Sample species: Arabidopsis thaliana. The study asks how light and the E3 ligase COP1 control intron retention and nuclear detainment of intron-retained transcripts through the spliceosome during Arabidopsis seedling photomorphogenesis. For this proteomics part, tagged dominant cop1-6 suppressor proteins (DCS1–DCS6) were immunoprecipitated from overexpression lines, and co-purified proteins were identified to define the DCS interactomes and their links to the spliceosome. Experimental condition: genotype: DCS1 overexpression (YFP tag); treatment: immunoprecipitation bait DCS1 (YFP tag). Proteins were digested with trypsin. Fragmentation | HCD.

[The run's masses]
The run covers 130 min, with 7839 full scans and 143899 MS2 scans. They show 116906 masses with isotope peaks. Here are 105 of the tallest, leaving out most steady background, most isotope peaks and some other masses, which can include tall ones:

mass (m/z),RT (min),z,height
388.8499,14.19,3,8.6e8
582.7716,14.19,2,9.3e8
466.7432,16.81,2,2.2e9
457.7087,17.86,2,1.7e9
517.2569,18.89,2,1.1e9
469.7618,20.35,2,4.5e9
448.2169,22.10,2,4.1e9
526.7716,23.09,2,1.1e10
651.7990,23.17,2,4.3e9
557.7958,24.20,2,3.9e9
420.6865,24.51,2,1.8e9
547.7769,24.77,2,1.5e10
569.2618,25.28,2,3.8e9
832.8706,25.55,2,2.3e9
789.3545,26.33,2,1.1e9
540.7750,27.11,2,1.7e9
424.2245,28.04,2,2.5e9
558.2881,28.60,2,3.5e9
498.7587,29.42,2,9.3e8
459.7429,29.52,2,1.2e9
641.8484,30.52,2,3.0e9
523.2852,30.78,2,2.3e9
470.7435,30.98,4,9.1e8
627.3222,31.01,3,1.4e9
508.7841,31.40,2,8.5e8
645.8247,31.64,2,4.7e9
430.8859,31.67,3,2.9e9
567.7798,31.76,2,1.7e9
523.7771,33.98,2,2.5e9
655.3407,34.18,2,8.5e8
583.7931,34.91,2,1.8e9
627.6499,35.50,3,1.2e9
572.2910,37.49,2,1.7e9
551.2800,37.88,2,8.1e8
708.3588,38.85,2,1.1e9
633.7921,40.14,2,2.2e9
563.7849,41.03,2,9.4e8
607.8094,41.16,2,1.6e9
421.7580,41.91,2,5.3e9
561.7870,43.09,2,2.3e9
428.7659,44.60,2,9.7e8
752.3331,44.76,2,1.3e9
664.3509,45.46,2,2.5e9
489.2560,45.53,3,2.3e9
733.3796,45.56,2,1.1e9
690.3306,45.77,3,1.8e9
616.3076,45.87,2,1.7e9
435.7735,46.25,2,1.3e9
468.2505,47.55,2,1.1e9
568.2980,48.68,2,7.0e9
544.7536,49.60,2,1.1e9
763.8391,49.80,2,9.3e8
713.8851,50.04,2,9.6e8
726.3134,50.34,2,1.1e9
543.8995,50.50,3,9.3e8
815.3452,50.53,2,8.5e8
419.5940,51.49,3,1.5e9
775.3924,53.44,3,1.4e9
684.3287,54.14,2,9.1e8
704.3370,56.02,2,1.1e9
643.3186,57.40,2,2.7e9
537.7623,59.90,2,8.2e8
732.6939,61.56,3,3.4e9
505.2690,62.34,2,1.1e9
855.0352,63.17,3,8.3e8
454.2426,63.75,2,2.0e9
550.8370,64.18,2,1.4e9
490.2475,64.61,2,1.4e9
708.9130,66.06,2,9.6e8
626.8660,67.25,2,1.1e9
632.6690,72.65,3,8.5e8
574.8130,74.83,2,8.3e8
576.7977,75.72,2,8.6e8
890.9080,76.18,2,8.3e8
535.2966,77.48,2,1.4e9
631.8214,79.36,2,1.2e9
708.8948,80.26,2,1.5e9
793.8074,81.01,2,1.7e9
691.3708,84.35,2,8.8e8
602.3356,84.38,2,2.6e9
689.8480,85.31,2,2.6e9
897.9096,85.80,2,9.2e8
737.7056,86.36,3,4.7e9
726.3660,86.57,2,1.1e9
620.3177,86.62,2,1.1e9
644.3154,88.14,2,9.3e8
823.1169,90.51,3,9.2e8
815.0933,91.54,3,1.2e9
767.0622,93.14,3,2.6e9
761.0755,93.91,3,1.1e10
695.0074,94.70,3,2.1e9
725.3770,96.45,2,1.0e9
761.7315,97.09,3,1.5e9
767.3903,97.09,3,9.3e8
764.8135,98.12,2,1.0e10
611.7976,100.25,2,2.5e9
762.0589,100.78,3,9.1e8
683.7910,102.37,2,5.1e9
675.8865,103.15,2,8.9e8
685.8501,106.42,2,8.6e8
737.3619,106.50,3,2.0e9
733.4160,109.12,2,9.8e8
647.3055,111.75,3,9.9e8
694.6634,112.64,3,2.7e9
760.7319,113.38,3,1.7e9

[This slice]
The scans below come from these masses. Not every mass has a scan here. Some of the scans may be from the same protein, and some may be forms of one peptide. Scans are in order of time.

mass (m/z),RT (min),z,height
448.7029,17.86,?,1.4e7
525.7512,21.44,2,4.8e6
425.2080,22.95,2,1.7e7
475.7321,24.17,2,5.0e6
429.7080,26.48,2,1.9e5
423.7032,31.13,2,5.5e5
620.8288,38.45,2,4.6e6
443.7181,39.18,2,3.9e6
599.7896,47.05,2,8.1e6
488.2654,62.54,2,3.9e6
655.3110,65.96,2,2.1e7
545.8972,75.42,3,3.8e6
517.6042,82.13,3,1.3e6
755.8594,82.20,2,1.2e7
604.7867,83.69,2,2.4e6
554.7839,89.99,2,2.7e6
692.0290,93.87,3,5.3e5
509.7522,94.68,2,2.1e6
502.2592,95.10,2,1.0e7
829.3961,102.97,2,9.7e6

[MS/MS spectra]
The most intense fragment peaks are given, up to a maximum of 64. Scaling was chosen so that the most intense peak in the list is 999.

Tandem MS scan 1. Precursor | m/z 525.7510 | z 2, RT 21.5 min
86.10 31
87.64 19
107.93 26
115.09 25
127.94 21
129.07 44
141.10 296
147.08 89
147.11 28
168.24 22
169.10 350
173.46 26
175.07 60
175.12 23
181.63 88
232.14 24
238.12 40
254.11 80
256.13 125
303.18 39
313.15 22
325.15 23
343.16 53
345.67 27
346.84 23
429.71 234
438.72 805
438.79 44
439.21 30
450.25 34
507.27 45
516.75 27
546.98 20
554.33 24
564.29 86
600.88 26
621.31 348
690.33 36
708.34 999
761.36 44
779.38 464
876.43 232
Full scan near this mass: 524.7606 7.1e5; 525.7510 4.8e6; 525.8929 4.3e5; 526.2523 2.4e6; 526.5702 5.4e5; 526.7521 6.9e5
Explained peaks: 175.12 y1 +R | 232.14 y2 +G | 303.18 y3 +A | 450.25 y4 +F | 507.27 y5 +G | 564.29 y6 +G | 621.31 y7 +G | 708.34 y8 +S | 779.38 y9 +A | 876.43 y10 +P | 438.72 y10^2 | 175.07 b2 +SS | 343.16 b4 +PA | 690.33 y8-H2O | 345.67 y8-H2O^2 | 761.36 y9-H2O | 429.71 y10-H2O^2 | 254.11 b3-H2O | 325.15 b4-H2O | 147.08 a2 | 516.75 prec-H2O^2 | 129.07 int. AG | 141.10 int. PA-CO | 169.10 int. PA | 238.12 int. SPA-H2O | 256.13 int. SPA
Matches:
  SSPASGGGFAGR [0.99]
Protein: Hyperosmolality-gated Ca2+ permeable channel 1.1 (OSCA1, Q9XEA1)

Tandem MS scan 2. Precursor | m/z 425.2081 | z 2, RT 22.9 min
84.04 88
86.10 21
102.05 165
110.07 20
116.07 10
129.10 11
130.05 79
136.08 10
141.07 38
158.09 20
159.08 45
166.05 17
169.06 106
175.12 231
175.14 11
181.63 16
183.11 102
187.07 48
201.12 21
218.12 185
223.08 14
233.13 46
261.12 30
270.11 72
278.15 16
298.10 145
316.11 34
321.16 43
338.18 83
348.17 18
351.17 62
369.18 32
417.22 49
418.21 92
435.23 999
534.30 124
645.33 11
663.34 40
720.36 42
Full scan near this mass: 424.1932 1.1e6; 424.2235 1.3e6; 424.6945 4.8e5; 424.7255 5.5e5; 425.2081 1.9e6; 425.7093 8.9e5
Explained peaks: 175.12 y1 +R | 338.18 y2 +Y | 435.23 y3 +P | 534.30 y4 +V | 663.34 y5 +E | 720.36 y6 +G | 187.07 b2 +EG | 316.11 b3 +E | 158.09 y1-NH3 | 321.16 y2-NH3 | 417.22 y3-H2O | 418.21 y3-NH3 | 645.33 y5-H2O | 169.06 b2-H2O | 298.10 b3-H2O | 102.05 a1 | 159.08 a2 | 233.13 int. PY-CO | 261.12 int. PY | 84.04 imm(E-H2O) | 136.08 imm(Y)
Matches:
  EGEVPYR [0.99]
Protein: Ferredoxin--NADP reductase, leaf isozyme 1, chloroplastic (LFNR1, Q9FKW6)

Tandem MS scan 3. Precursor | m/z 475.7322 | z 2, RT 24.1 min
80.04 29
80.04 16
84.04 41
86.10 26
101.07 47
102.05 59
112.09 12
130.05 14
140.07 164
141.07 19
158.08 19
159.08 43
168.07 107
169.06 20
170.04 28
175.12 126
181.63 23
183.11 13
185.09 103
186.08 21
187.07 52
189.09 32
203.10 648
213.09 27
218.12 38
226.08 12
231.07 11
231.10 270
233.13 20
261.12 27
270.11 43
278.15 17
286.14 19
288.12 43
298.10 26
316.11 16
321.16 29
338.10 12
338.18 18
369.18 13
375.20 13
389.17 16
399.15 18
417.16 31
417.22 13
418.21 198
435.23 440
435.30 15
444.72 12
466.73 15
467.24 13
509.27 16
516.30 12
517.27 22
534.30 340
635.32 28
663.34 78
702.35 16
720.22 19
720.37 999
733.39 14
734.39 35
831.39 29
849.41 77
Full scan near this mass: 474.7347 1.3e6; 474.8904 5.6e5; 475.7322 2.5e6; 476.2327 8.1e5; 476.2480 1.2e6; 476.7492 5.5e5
Relative to scan 2, this peptide measures about 101.05 Da heavier. Recurring here: that scan's y1, y2, y3, y4, y5 and y6. Moved by the same mass: scan 2's b2 to 288.12 (b3 here), b3 to 417.16 (b4 here).
Explained peaks: 175.12 y1 +R | 338.18 y2 +Y | 435.23 y3 +P | 534.30 y4 +V | 663.34 y5 +E | 720.37 y6 +G | 849.41 y7 +E | 231.10 b2 +TE | 288.12 b3 +G | 417.16 b4 +E | 321.16 y2-NH3 | 418.21 y3-NH3 | 516.30 y4-H2O | 517.27 y4-NH3 | 702.35 y6-H2O | 831.39 y7-H2O | 213.09 b2-H2O | 270.11 b3-H2O | 399.15 b4-H2O | 203.10 a2 | 389.17 a4 | 466.73 prec-H2O^2 | 159.08 int. EG-CO | 169.06 int. EG-H2O | 187.07 int. EG | 233.13 int. PY-CO | 261.12 int. PY | 286.14 int. GEV | 298.10 int. EGE-H2O | 316.11 int. EGE | 84.04 imm(E-H2O) | 102.05 imm(E) | 112.09 imm(R-NH3)
Matches:
  TEGEVPYR [0.99]
Protein: Ferredoxin--NADP reductase, leaf isozyme 1, chloroplastic (LFNR1, Q9FKW6)

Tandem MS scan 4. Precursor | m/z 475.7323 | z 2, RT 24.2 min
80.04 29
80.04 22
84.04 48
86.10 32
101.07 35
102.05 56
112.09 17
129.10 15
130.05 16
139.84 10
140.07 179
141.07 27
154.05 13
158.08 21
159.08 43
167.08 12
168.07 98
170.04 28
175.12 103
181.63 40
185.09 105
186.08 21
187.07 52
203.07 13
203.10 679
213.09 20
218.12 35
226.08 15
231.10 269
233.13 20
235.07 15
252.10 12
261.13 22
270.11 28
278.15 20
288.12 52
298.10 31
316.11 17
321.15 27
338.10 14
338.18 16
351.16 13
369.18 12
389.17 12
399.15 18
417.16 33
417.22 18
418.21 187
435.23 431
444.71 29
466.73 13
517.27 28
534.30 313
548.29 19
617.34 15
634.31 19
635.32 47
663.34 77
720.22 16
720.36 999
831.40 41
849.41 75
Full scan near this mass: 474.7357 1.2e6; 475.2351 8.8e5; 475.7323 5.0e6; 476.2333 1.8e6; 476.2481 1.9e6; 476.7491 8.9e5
The same precursor as scan 3 and at about the same time. The peaks in common include scan 3's b4, y1, y2, y3, y4, y5, y6 and y7.
Explained peaks: 175.12 y1 +R | 338.18 y2 +Y | 435.23 y3 +P | 534.30 y4 +V | 663.34 y5 +E | 720.36 y6 +G | 849.41 y7 +E | 231.10 b2 +TE | 288.12 b3 +G | 417.16 b4 +E | 321.15 y2-NH3 | 417.22 y3-H2O | 418.21 y3-NH3 | 517.27 y4-NH3 | 831.40 y7-H2O | 213.09 b2-H2O | 270.11 b3-H2O | 399.15 b4-H2O | 203.10 a2 | 389.17 a4 | 466.73 prec-H2O^2 | 159.08 int. EG-CO | 187.07 int. EG | 233.13 int. PY-CO | 261.13 int. PY | 298.10 int. EGE-H2O | 316.11 int. EGE | 84.04 imm(E-H2O) | 102.05 imm(E) | 112.09 imm(R-NH3)
Matches:
  TEGEVPYR [0.99]
Protein: Ferredoxin--NADP reductase, leaf isozyme 1, chloroplastic (LFNR1, Q9FKW6)

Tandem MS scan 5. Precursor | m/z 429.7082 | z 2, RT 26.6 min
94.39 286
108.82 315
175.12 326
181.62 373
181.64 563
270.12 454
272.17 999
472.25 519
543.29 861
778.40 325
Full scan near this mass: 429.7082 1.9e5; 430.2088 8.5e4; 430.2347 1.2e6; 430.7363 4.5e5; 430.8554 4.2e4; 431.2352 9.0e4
Explained peaks: 175.12 y1 +R | 272.17 y2 +P | 472.25 y4 +AE | 543.29 y5 +A
Matches:
  EWAAEPR [0.99]
Protein: Hyperosmolality-gated Ca2+ permeable channel 1.1 (OSCA1, Q9XEA1) (or a close relative)

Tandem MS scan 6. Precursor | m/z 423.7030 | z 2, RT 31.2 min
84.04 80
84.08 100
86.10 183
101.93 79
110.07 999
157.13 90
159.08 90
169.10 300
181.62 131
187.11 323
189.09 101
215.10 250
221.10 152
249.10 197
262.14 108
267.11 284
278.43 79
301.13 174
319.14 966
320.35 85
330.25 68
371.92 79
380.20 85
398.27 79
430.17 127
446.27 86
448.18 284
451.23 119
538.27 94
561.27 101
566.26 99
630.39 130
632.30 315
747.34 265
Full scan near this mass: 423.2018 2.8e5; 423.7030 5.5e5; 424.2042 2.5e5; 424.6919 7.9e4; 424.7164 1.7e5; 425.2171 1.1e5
Explained peaks: 319.14 y2 +HY | 448.18 y3 +E | 561.27 y4 +I | 632.30 y5 +A | 747.34 y6 +D | 215.10 b2 +VD | 301.13 y2-H2O | 430.17 y3-H2O | 187.11 a2 | 249.10 int. EH-H2O | 267.11 int. EH | 380.20 int. IEH | 451.23 int. AIEH | 84.04 imm(E-H2O) | 86.10 imm(L/I) | 110.07 imm(H)
Matches:
  VDAIEHY [0.99]
Protein: Hyperosmolality-gated Ca2+ permeable channel 1.1 (OSCA1, Q9XEA1) (or a close relative)

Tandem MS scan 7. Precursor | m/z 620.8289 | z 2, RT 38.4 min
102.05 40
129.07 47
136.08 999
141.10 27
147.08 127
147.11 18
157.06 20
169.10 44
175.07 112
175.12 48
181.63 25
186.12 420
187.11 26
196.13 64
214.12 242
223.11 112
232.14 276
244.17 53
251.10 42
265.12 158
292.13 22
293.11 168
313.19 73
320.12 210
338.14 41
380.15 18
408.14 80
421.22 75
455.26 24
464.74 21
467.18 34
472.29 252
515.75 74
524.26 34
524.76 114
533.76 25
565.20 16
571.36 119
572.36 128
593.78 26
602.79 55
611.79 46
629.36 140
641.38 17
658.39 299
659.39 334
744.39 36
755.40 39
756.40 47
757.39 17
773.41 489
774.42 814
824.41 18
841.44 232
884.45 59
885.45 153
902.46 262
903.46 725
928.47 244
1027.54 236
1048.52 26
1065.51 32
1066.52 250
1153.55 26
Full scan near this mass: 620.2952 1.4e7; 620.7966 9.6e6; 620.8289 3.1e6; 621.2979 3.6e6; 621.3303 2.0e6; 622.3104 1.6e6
Explained peaks: 147.11 y1 +K | 629.36 y6 | 744.39 y7 +D | 841.44 y8 +P | 421.22 y8^2 | 928.47 y9 +S | 464.74 y9^2 | 1027.54 y10 +V | 214.12 b2 +NV | 313.19 b3 +V | 824.41 y8-NH3 | 186.12 a2
Matches:
  NVVSPDGPNTLK [0.99]
Protein: Probable methyltransferase PMT8 (At1g04430, Q940J9)

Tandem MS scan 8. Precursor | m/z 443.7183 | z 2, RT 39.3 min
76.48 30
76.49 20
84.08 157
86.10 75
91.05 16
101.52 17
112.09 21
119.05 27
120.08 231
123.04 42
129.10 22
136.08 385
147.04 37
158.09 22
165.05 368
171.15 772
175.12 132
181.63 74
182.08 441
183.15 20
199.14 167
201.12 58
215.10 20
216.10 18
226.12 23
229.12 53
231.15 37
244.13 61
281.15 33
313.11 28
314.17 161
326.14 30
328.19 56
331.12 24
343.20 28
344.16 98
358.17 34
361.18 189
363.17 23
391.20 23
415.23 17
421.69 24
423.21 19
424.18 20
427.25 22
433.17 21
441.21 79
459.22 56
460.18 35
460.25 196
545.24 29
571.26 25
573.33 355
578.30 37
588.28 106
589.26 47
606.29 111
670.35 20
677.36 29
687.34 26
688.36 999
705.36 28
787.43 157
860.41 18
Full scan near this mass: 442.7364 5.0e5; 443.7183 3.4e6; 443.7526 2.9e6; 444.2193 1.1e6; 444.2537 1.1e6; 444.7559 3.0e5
Explained peaks: 182.08 y1 +Y | 281.15 y2 +V | 244.13 b2 +KD | 358.17 b3 +N | 459.22 b4 +T | 606.29 b5 +F | 705.36 b6 +V | 226.12 b2-H2O | 441.21 b4-H2O | 588.28 b5-H2O | 589.26 b5-NH3 | 687.34 b6-H2O | 363.17 int. NTF | 84.08 imm(K-NH3) | 120.08 imm(F) | 136.08 imm(Y)
Matches:
  KDNTFVY [0.98]
Protein: Ferredoxin--NADP reductase, leaf isozyme 1, chloroplastic (LFNR1, Q9FKW6) (or a close relative)

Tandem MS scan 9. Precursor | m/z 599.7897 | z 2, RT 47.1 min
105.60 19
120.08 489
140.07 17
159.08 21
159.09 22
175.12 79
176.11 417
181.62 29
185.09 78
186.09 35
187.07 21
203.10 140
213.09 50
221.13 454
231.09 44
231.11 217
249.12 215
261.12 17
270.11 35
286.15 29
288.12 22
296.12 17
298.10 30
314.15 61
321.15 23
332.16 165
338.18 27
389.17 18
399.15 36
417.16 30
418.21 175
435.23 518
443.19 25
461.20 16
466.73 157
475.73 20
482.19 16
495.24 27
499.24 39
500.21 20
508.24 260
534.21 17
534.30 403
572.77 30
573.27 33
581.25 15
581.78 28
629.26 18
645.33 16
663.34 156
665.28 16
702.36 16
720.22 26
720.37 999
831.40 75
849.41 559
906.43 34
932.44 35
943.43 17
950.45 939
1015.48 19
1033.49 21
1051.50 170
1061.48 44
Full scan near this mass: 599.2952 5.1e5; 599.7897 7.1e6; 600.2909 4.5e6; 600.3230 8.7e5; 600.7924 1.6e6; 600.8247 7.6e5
Compared with scan 4, this peptide measures about 248.11 Da heavier. The peaks in common include that scan's y1, y2, y3, y4, y5, y6 and y7. Shifted by that mass: that scan's b4 to 665.28 (b6 here).
Explained peaks: 175.12 y1 +R | 338.18 y2 +Y | 435.23 y3 +P | 534.30 y4 +V | 663.34 y5 +E | 720.37 y6 +G | 849.41 y7 +E | 950.45 y8 +T | 475.73 y8^2 | 1051.50 y9 +T | 249.12 b2 +FT | 665.28 b6 | 321.15 y2-NH3 | 418.21 y3-NH3 | 645.33 y5-H2O | 702.36 y6-H2O | 831.40 y7-H2O | 932.44 y8-H2O | 466.73 y8-H2O^2 | 1033.49 y9-H2O | 231.11 b2-H2O | 332.16 b3-H2O | 461.20 b4-H2O | 221.13 a2 | 159.08 int. EG-CO | 185.09 int. TT-H2O | 187.07 int. EG | 203.10 int. TT | 261.12 int. PY | 389.17 int. TTEG | 417.16 int. TEGE | 120.08 imm(F)
Matches:
  FTTEGEVPYR [0.99]
Protein: Ferredoxin--NADP reductase, leaf isozyme 1, chloroplastic (LFNR1, Q9FKW6)

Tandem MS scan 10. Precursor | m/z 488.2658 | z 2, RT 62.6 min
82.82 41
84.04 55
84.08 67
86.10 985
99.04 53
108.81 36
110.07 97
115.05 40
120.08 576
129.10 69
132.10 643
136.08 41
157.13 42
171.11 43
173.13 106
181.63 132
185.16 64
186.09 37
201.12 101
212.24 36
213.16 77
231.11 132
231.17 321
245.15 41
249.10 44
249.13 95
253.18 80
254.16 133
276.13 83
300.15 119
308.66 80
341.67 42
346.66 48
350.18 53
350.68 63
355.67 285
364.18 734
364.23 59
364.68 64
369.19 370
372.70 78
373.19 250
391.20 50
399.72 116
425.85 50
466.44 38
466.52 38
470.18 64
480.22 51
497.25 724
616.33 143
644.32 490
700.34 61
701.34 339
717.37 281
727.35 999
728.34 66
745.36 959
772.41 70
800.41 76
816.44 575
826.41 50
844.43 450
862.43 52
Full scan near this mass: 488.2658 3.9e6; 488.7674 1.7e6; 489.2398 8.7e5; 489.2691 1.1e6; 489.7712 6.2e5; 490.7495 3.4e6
Explained peaks: 132.10 y1 +L | 231.17 y2 +V | 254.16 b2 +RP | 369.19 b3 +D | 497.25 b4 +Q | 249.13 b4^2 | 644.32 b5 +F | 745.36 b6 +T | 373.19 b6^2 | 844.43 b7 +V | 213.16 y2-H2O | 480.22 b4-NH3 | 727.35 b6-H2O | 728.34 b6-NH3 | 364.18 b6-H2O^2 | 364.68 b6-NH3^2 | 826.41 b7-H2O | 717.37 a6 | 816.44 a7 | 173.13 int. TV-CO | 201.12 int. TV | 276.13 int. QF | 84.04 imm(Q-NH3) | 86.10 imm(L/I) | 120.08 imm(F)
Matches:
  RPDQFTVL [0.99]
Protein: Hyperosmolality-gated Ca2+ permeable channel 1.1 (OSCA1, Q9XEA1) (or a close relative)

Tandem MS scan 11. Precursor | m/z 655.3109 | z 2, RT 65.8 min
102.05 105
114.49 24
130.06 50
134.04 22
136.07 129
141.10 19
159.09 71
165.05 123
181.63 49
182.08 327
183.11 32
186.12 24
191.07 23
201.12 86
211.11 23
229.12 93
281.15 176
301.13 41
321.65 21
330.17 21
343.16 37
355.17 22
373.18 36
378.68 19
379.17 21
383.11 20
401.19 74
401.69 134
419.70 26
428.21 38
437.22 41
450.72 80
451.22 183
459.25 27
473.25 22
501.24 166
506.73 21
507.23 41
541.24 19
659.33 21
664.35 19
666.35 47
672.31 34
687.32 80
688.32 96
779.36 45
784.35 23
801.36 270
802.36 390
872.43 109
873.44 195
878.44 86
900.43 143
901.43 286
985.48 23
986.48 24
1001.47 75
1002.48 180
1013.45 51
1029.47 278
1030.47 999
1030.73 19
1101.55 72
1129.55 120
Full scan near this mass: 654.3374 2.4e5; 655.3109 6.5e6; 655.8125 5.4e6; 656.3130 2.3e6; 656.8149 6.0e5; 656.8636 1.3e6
Explained peaks: 182.08 y1 +Y | 281.15 y2 +V | 373.18 b3 +RSE | 501.24 b4 +Q | 687.32 b5 +W | 801.36 b6 +N | 401.19 b6^2 | 900.43 b7 +V | 450.72 b7^2 | 1029.47 b8 +E | 355.17 b3-H2O | 506.73 b8-NH3^2 | 473.25 a4 | 872.43 a7 | 1001.47 a8 | 343.16 int. NVE | 102.05 imm(E) | 136.07 imm(Y) | 159.09 imm(W)
Matches:
  RSEQWNVEVY [0.99]
Protein: Ferredoxin--NADP reductase, leaf isozyme 1, chloroplastic (LFNR1, Q9FKW6)

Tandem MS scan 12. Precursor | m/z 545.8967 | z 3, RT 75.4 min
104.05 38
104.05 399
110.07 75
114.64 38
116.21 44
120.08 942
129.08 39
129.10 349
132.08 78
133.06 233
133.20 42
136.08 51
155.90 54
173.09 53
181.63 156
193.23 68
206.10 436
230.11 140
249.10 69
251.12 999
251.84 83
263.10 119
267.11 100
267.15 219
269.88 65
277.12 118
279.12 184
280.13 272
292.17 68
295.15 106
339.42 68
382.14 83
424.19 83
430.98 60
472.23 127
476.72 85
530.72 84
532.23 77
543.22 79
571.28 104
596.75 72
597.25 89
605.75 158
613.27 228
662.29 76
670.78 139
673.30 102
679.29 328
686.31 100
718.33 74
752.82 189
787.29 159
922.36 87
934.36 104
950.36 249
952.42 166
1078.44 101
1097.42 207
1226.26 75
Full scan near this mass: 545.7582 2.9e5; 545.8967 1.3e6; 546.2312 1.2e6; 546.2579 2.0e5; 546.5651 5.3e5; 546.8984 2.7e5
Explained peaks: 133.06 y1 +N | 280.13 y2 +F | 571.28 y4 +YK | 686.31 y5 +D | 952.42 y7 +HE | 476.72 y7^2 | 605.75 y9^2 +EE | 679.29 y10^2 +F | 752.82 y11^2 +F | 279.12 b2 +MF | 950.36 b7 | 263.10 y2-NH3 | 532.23 y8-H2O^2 | 596.75 y9-H2O^2 | 597.25 y9-NH3^2 | 670.78 y10-NH3^2 | 251.12 a2 | 249.10 int. EH-H2O | 267.11 int. EH | 267.15 int. FF-CO | 277.12 int. FE | 292.17 int. YK | 295.15 int. FF | 382.14 int. HED | 543.22 int. FEEH | 104.05 imm(M) | 110.07 imm(H) | 120.08 imm(F) | 136.08 imm(Y)
Matches:
  MFFEEHEDYKFN [0.99]
Protein: Ferredoxin--NADP reductase, leaf isozyme 1, chloroplastic (LFNR1, Q9FKW6)

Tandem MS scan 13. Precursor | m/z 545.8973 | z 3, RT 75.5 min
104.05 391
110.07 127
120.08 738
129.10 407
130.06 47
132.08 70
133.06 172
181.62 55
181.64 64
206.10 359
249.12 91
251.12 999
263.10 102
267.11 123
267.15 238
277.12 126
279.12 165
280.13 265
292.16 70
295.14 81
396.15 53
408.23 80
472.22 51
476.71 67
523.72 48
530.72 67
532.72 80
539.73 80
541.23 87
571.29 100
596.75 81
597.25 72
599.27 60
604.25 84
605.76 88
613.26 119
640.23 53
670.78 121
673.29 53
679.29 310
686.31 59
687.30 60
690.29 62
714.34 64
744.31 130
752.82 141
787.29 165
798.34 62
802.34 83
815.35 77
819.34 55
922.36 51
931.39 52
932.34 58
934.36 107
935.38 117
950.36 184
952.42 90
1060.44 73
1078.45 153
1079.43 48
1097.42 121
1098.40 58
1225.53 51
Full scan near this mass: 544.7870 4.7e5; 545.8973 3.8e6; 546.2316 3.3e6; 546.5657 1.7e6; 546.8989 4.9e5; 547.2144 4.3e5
The same precursor as scan 12 and at about the same time. The peaks in common include that scan's y2, y4, y5, y7, y7^2, y9^2, y10^2 and y11^2.
Explained peaks: 133.06 y1 +N | 280.13 y2 +F | 408.23 y3 +K | 571.29 y4 +Y | 686.31 y5 +D | 815.35 y6 +E | 952.42 y7 +H | 476.71 y7^2 | 541.23 y8^2 +E | 605.76 y9^2 +E | 679.29 y10^2 +F | 752.82 y11^2 +F | 279.12 b2 +MF | 950.36 b7 | 263.10 y2-NH3 | 798.34 y6-NH3 | 935.38 y7-NH3 | 532.72 y8-NH3^2 | 596.75 y9-H2O^2 | 597.25 y9-NH3^2 | 670.78 y10-NH3^2 | 744.31 y11-NH3^2 | 251.12 a2 | 249.12 int. FE-CO | 267.11 int. EH | 267.15 int. FF-CO | 277.12 int. FE | 292.16 int. YK | 295.14 int. FF | 396.15 int. EEH | 104.05 imm(M) | 110.07 imm(H) | 120.08 imm(F)
Matches:
  MFFEEHEDYKFN [0.99]
Protein: Ferredoxin--NADP reductase, leaf isozyme 1, chloroplastic (LFNR1, Q9FKW6)

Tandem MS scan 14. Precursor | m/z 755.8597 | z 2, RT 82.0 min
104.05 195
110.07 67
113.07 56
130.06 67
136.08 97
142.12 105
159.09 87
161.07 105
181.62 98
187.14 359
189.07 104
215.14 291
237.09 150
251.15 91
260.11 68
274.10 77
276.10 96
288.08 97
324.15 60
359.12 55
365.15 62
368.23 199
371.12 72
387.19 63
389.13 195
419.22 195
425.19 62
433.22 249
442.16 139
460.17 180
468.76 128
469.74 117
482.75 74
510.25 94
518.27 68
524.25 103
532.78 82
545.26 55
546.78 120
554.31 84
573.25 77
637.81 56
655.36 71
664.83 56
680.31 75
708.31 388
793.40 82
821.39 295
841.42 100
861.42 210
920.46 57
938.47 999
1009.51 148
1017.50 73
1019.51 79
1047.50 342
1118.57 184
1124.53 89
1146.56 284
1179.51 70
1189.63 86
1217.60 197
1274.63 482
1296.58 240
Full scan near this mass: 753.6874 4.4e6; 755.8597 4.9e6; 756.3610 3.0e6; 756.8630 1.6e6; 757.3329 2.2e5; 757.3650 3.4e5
Explained peaks: 368.23 y3 +HIV | 554.31 y4 +W | 655.36 y5 +T | 841.42 y7 +GE | 938.47 y8 +P | 469.74 y8^2 | 1009.51 y9 +A | 1124.53 y10 +D | 1296.58 y12 +GD | 215.14 b2 +IT | 387.19 b4 +GD | 573.25 b6 +DA | 920.46 y8-H2O | 187.14 a2 | 545.26 a6 | 274.10 int. TGD | 288.08 int. GDD | 359.12 int. GDDA | 389.13 int. TGDD | 425.19 int. TWH | 708.31 int. PGETWH | 110.07 imm(H) | 159.09 imm(W)
Matches:
  ITGDDAPGETWHIV [0.99]
Protein: Ferredoxin--NADP reductase, leaf isozyme 1, chloroplastic (LFNR1, Q9FKW6)

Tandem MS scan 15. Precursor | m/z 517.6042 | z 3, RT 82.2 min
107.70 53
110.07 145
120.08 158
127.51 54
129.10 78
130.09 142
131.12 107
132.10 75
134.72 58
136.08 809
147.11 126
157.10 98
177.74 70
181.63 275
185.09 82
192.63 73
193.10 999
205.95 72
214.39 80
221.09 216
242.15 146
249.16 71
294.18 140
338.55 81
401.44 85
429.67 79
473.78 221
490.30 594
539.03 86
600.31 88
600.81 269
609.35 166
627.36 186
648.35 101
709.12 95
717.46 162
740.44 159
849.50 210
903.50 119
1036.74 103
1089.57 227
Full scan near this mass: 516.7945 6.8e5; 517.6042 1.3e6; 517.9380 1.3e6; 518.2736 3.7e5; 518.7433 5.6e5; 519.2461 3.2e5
Explained peaks: 147.11 y1 +K | 294.18 y2 +F | 490.30 y4 +PV | 627.36 y5 +H | 740.44 y6 +I | 903.50 y7 +Y | 1089.57 y9 +DA | 221.09 b2 +GY | 129.10 y1-H2O | 130.09 y1-NH3 | 600.31 y10-H2O^2 | 600.81 y10-NH3^2 | 193.10 a2 | 242.15 int. LQ | 110.07 imm(H) | 120.08 imm(F) | 136.08 imm(Y)
Matches:
  GYLQDAYIHPVFK [0.99]
Protein: Hyperosmolality-gated Ca2+ permeable channel 1.1 (OSCA1, Q9XEA1)

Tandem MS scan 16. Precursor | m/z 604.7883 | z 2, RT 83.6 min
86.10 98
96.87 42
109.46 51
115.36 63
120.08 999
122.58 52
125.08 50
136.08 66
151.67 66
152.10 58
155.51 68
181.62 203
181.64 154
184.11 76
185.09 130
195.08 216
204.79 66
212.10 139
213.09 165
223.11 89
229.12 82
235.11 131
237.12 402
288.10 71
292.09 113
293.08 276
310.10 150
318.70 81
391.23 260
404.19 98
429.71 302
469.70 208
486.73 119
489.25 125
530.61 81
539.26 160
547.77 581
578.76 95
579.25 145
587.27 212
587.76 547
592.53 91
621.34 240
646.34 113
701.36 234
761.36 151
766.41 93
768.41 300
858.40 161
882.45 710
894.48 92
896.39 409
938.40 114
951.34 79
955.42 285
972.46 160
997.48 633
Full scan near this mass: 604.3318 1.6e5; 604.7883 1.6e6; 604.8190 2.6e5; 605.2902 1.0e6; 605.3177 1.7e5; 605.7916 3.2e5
Explained peaks: 237.12 y2 +FA | 621.34 y5 +RLD | 768.41 y6 +F | 882.45 y7 +N | 997.48 y8 +D | 547.77 y9^2 +P | 212.10 b2 +NP | 972.46 b8 | 486.73 b8^2 | 539.26 y9-NH3^2 | 195.08 b2-NH3 | 310.10 b3-NH3 | 955.42 b8-NH3 | 184.11 a2 | 185.09 int. PD-CO | 213.09 int. PD | 229.12 int. LD | 86.10 imm(L/I) | 120.08 imm(F)
Matches:
  NPDNFRLDFA [0.99]
Protein: Ferredoxin--NADP reductase, leaf isozyme 1, chloroplastic (LFNR1, Q9FKW6)

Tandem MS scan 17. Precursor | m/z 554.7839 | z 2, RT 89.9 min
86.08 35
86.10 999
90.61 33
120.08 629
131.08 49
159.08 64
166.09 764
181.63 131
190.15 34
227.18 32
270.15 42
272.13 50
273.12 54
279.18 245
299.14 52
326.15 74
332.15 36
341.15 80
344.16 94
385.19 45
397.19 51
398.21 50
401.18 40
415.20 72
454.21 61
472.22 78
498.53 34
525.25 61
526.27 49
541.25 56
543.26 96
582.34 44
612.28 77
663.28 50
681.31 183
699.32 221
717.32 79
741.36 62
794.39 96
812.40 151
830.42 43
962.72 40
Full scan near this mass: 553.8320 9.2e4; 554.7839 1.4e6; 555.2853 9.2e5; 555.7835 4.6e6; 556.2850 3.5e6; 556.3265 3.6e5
Explained peaks: nothing assigned
Matches: unassigned

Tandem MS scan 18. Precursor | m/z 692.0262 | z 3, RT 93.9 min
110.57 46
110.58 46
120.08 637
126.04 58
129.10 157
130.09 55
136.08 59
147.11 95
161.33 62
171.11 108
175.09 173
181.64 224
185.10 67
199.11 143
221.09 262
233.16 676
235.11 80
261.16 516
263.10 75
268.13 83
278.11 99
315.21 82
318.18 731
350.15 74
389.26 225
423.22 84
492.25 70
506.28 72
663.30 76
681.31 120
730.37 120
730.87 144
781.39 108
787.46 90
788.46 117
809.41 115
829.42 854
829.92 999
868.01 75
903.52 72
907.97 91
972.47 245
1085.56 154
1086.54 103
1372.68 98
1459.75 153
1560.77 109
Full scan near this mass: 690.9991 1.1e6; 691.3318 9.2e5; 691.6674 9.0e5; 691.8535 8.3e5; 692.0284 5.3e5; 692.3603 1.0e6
Explained peaks: 147.11 y1 +K | 423.22 y3 +FE | 681.31 y5 +EE | 809.41 y6 +K | 972.47 y7 +Y | 1085.56 y8 +L | 1372.68 y11 +SSL | 1459.75 y12 +S | 730.37 y12^2 | 1560.77 y13 +T | 829.42 y14^2 +P | 261.16 b2 +FL | 318.18 b3 +G | 129.10 y1-H2O | 130.09 y1-NH3 | 268.13 y4-NH3^2 | 663.30 y5-H2O | 233.16 a2 | 171.11 int. LG | 199.11 int. PT | 120.08 imm(F) | 136.08 imm(Y) | 730.87 y12^2 13C | 829.92 y14^2 13C
Matches:
  FLGVPTSSSLLYKEEFEK [0.99]
Protein: Ferredoxin--NADP reductase, leaf isozyme 1, chloroplastic (LFNR1, Q9FKW6)

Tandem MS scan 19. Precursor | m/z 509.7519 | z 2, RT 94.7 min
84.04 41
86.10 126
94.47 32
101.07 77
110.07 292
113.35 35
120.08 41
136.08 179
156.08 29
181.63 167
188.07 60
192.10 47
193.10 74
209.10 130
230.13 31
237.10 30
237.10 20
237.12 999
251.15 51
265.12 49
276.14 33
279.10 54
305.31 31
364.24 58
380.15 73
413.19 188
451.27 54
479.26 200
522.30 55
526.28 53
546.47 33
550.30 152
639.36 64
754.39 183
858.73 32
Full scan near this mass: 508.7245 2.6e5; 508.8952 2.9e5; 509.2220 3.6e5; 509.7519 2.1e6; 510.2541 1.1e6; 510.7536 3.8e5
Explained peaks: 276.14 y2 +AW | 413.19 y3 +H | 526.28 y4 +L | 639.36 y5 +L | 754.39 y6 +D | 265.12 b2 +TY | 380.15 b3 +D | 237.12 a2 | 209.10 int. HA | 251.15 int. LH | 279.10 int. YD | 479.26 int. DLLH | 86.10 imm(L/I) | 110.07 imm(H) | 136.08 imm(Y)
Matches:
  TYDLLHAW [0.99]
Protein: Probable methyltransferase PMT8 (At1g04430, Q940J9) (or a close relative)

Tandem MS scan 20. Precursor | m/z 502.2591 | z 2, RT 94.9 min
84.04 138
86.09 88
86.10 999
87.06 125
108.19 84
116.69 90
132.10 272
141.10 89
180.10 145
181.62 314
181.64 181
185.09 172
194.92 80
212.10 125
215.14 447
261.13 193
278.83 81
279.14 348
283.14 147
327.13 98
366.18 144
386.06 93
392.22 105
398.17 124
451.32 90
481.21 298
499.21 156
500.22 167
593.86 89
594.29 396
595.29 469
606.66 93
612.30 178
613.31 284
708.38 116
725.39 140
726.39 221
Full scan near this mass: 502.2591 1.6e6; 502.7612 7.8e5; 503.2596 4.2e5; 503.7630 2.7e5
Explained peaks: 132.10 y1 +L | 279.14 y2 +M(ox) | 392.22 y3 +I | 327.13 b3 +DPN | 398.17 b4 +A | 499.21 b5 +T | 612.30 b6 +I | 725.39 b7 +I | 215.14 y2-CH4SO | 261.13 y2-H2O | 481.21 b5-H2O | 594.29 b6-H2O | 185.09 a2 | 212.10 int. PN | 283.14 int. PNA | 86.10 imm(L/I) | 87.06 imm(N)
Matches:
  DPNATIIM(ox)L [0.99]
Protein: Ferredoxin--NADP reductase, leaf isozyme 1, chloroplastic (LFNR1, Q9FKW6)

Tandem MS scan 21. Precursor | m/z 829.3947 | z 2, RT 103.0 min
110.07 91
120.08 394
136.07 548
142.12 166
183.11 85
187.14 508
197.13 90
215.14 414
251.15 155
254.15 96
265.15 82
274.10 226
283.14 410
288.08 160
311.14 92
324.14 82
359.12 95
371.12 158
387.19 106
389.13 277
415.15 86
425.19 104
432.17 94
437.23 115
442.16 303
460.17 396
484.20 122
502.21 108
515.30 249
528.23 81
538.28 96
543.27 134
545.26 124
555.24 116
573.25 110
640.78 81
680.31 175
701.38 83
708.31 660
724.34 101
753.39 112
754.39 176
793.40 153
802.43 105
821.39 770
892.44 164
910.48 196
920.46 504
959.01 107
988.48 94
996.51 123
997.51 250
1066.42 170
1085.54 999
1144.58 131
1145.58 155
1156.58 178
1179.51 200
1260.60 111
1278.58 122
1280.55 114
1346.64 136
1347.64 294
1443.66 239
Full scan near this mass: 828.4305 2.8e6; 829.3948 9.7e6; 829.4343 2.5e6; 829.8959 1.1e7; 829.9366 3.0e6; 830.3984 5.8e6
Against scan 14, this peptide measures about 147.07 Da heavier. The peaks in common include scan 14's b2, b4 and b6. Moved by the same mass: scan 14's y3 to 515.30 (y4 here), y4 to 701.38 (y5 here), y5 to 802.43 (y6 here), y7 to 988.48 (y8 here), y8 to 1085.54 (y9 here).
Explained peaks: 265.15 y2 +VF | 515.30 y4 +HI | 701.38 y5 +W | 802.43 y6 +T | 988.48 y8 +GE | 1085.54 y9 +P | 543.27 y9^2 | 1156.58 y10 +A | 1443.66 y13 +GDD | 215.14 b2 +IT | 387.19 b4 +GD | 502.21 b5 +D | 573.25 b6 +A | 1280.55 b12 | 640.78 b12^2 | 197.13 b2-H2O | 254.15 b3-H2O | 484.20 b5-H2O | 555.24 b6-H2O | 187.14 a2 | 545.26 a6 | 274.10 int. TGD | 288.08 int. GDD | 359.12 int. GDDA | 389.13 int. TGDD | 425.19 int. TWH | 437.23 int. WHI | 538.28 int. TWHI | 708.31 int. PGETWH | 110.07 imm(H) | 120.08 imm(F)
Matches:
  ITGDDAPGETWHIVF [0.99]
Protein: Ferredoxin--NADP reductase, leaf isozyme 1, chloroplastic (LFNR1, Q9FKW6)

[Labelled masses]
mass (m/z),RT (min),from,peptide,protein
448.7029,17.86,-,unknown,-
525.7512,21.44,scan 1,SSPASGGGFAGR,OSCA1
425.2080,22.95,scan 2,EGEVPYR,LFNR1
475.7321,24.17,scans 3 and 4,TEGEVPYR,LFNR1
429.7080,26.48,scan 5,EWAAEPR,OSCA1 (or a close relative)
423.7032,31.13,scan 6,VDAIEHY,OSCA1 (or a close relative)
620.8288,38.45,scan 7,NVVSPDGPNTLK,At1g04430
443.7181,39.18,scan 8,KDNTFVY,LFNR1 (or a close relative)
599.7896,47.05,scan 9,FTTEGEVPYR,LFNR1
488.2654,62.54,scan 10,RPDQFTVL,OSCA1 (or a close relative)
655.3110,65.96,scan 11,RSEQWNVEVY,LFNR1
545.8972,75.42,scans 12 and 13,MFFEEHEDYKFN,LFNR1
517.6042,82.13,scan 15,GYLQDAYIHPVFK,OSCA1
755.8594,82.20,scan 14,ITGDDAPGETWHIV,LFNR1
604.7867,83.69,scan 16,NPDNFRLDFA,LFNR1
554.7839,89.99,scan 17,unknown,-
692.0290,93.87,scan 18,FLGVPTSSSLLYKEEFEK,LFNR1
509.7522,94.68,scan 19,TYDLLHAW,At1g04430 (or a close relative)
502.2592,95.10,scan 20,DPNATIIM(ox)L,LFNR1
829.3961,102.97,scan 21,ITGDDAPGETWHIVF,LFNR1

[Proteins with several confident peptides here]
- Scans 1, 5, 6, 10 and 15: 5 peptides of Hyperosmolality-gated Ca2+ permeable channel 1.1 (OSCA1, Q9XEA1). These scans cover residues 49-60, 198-205, 289-295, 352-358 and 707-719 of its 772 residues. 3 of the peptides could also come from a close relative.
- Scans 2, 3, 4, 8, 9, 11, 12, 13, 14, 16, 18, 20 and 21: 11 peptides of Ferredoxin--NADP reductase, leaf isozyme 1, chloroplastic (LFNR1, Q9FKW6). These scans cover residues 94-117, 206-214, 230-241, 247-264, 269-278, 310-316 and 351-360 of its 360 residues. 1 of the peptides could also come from a close relative.
- Scans 7 and 19: 2 peptides of Probable methyltransferase PMT8 (At1g04430, Q940J9). These scans cover residues 486-497 and 521-528 of its 623 residues. 1 of the peptides could also come from a close relative.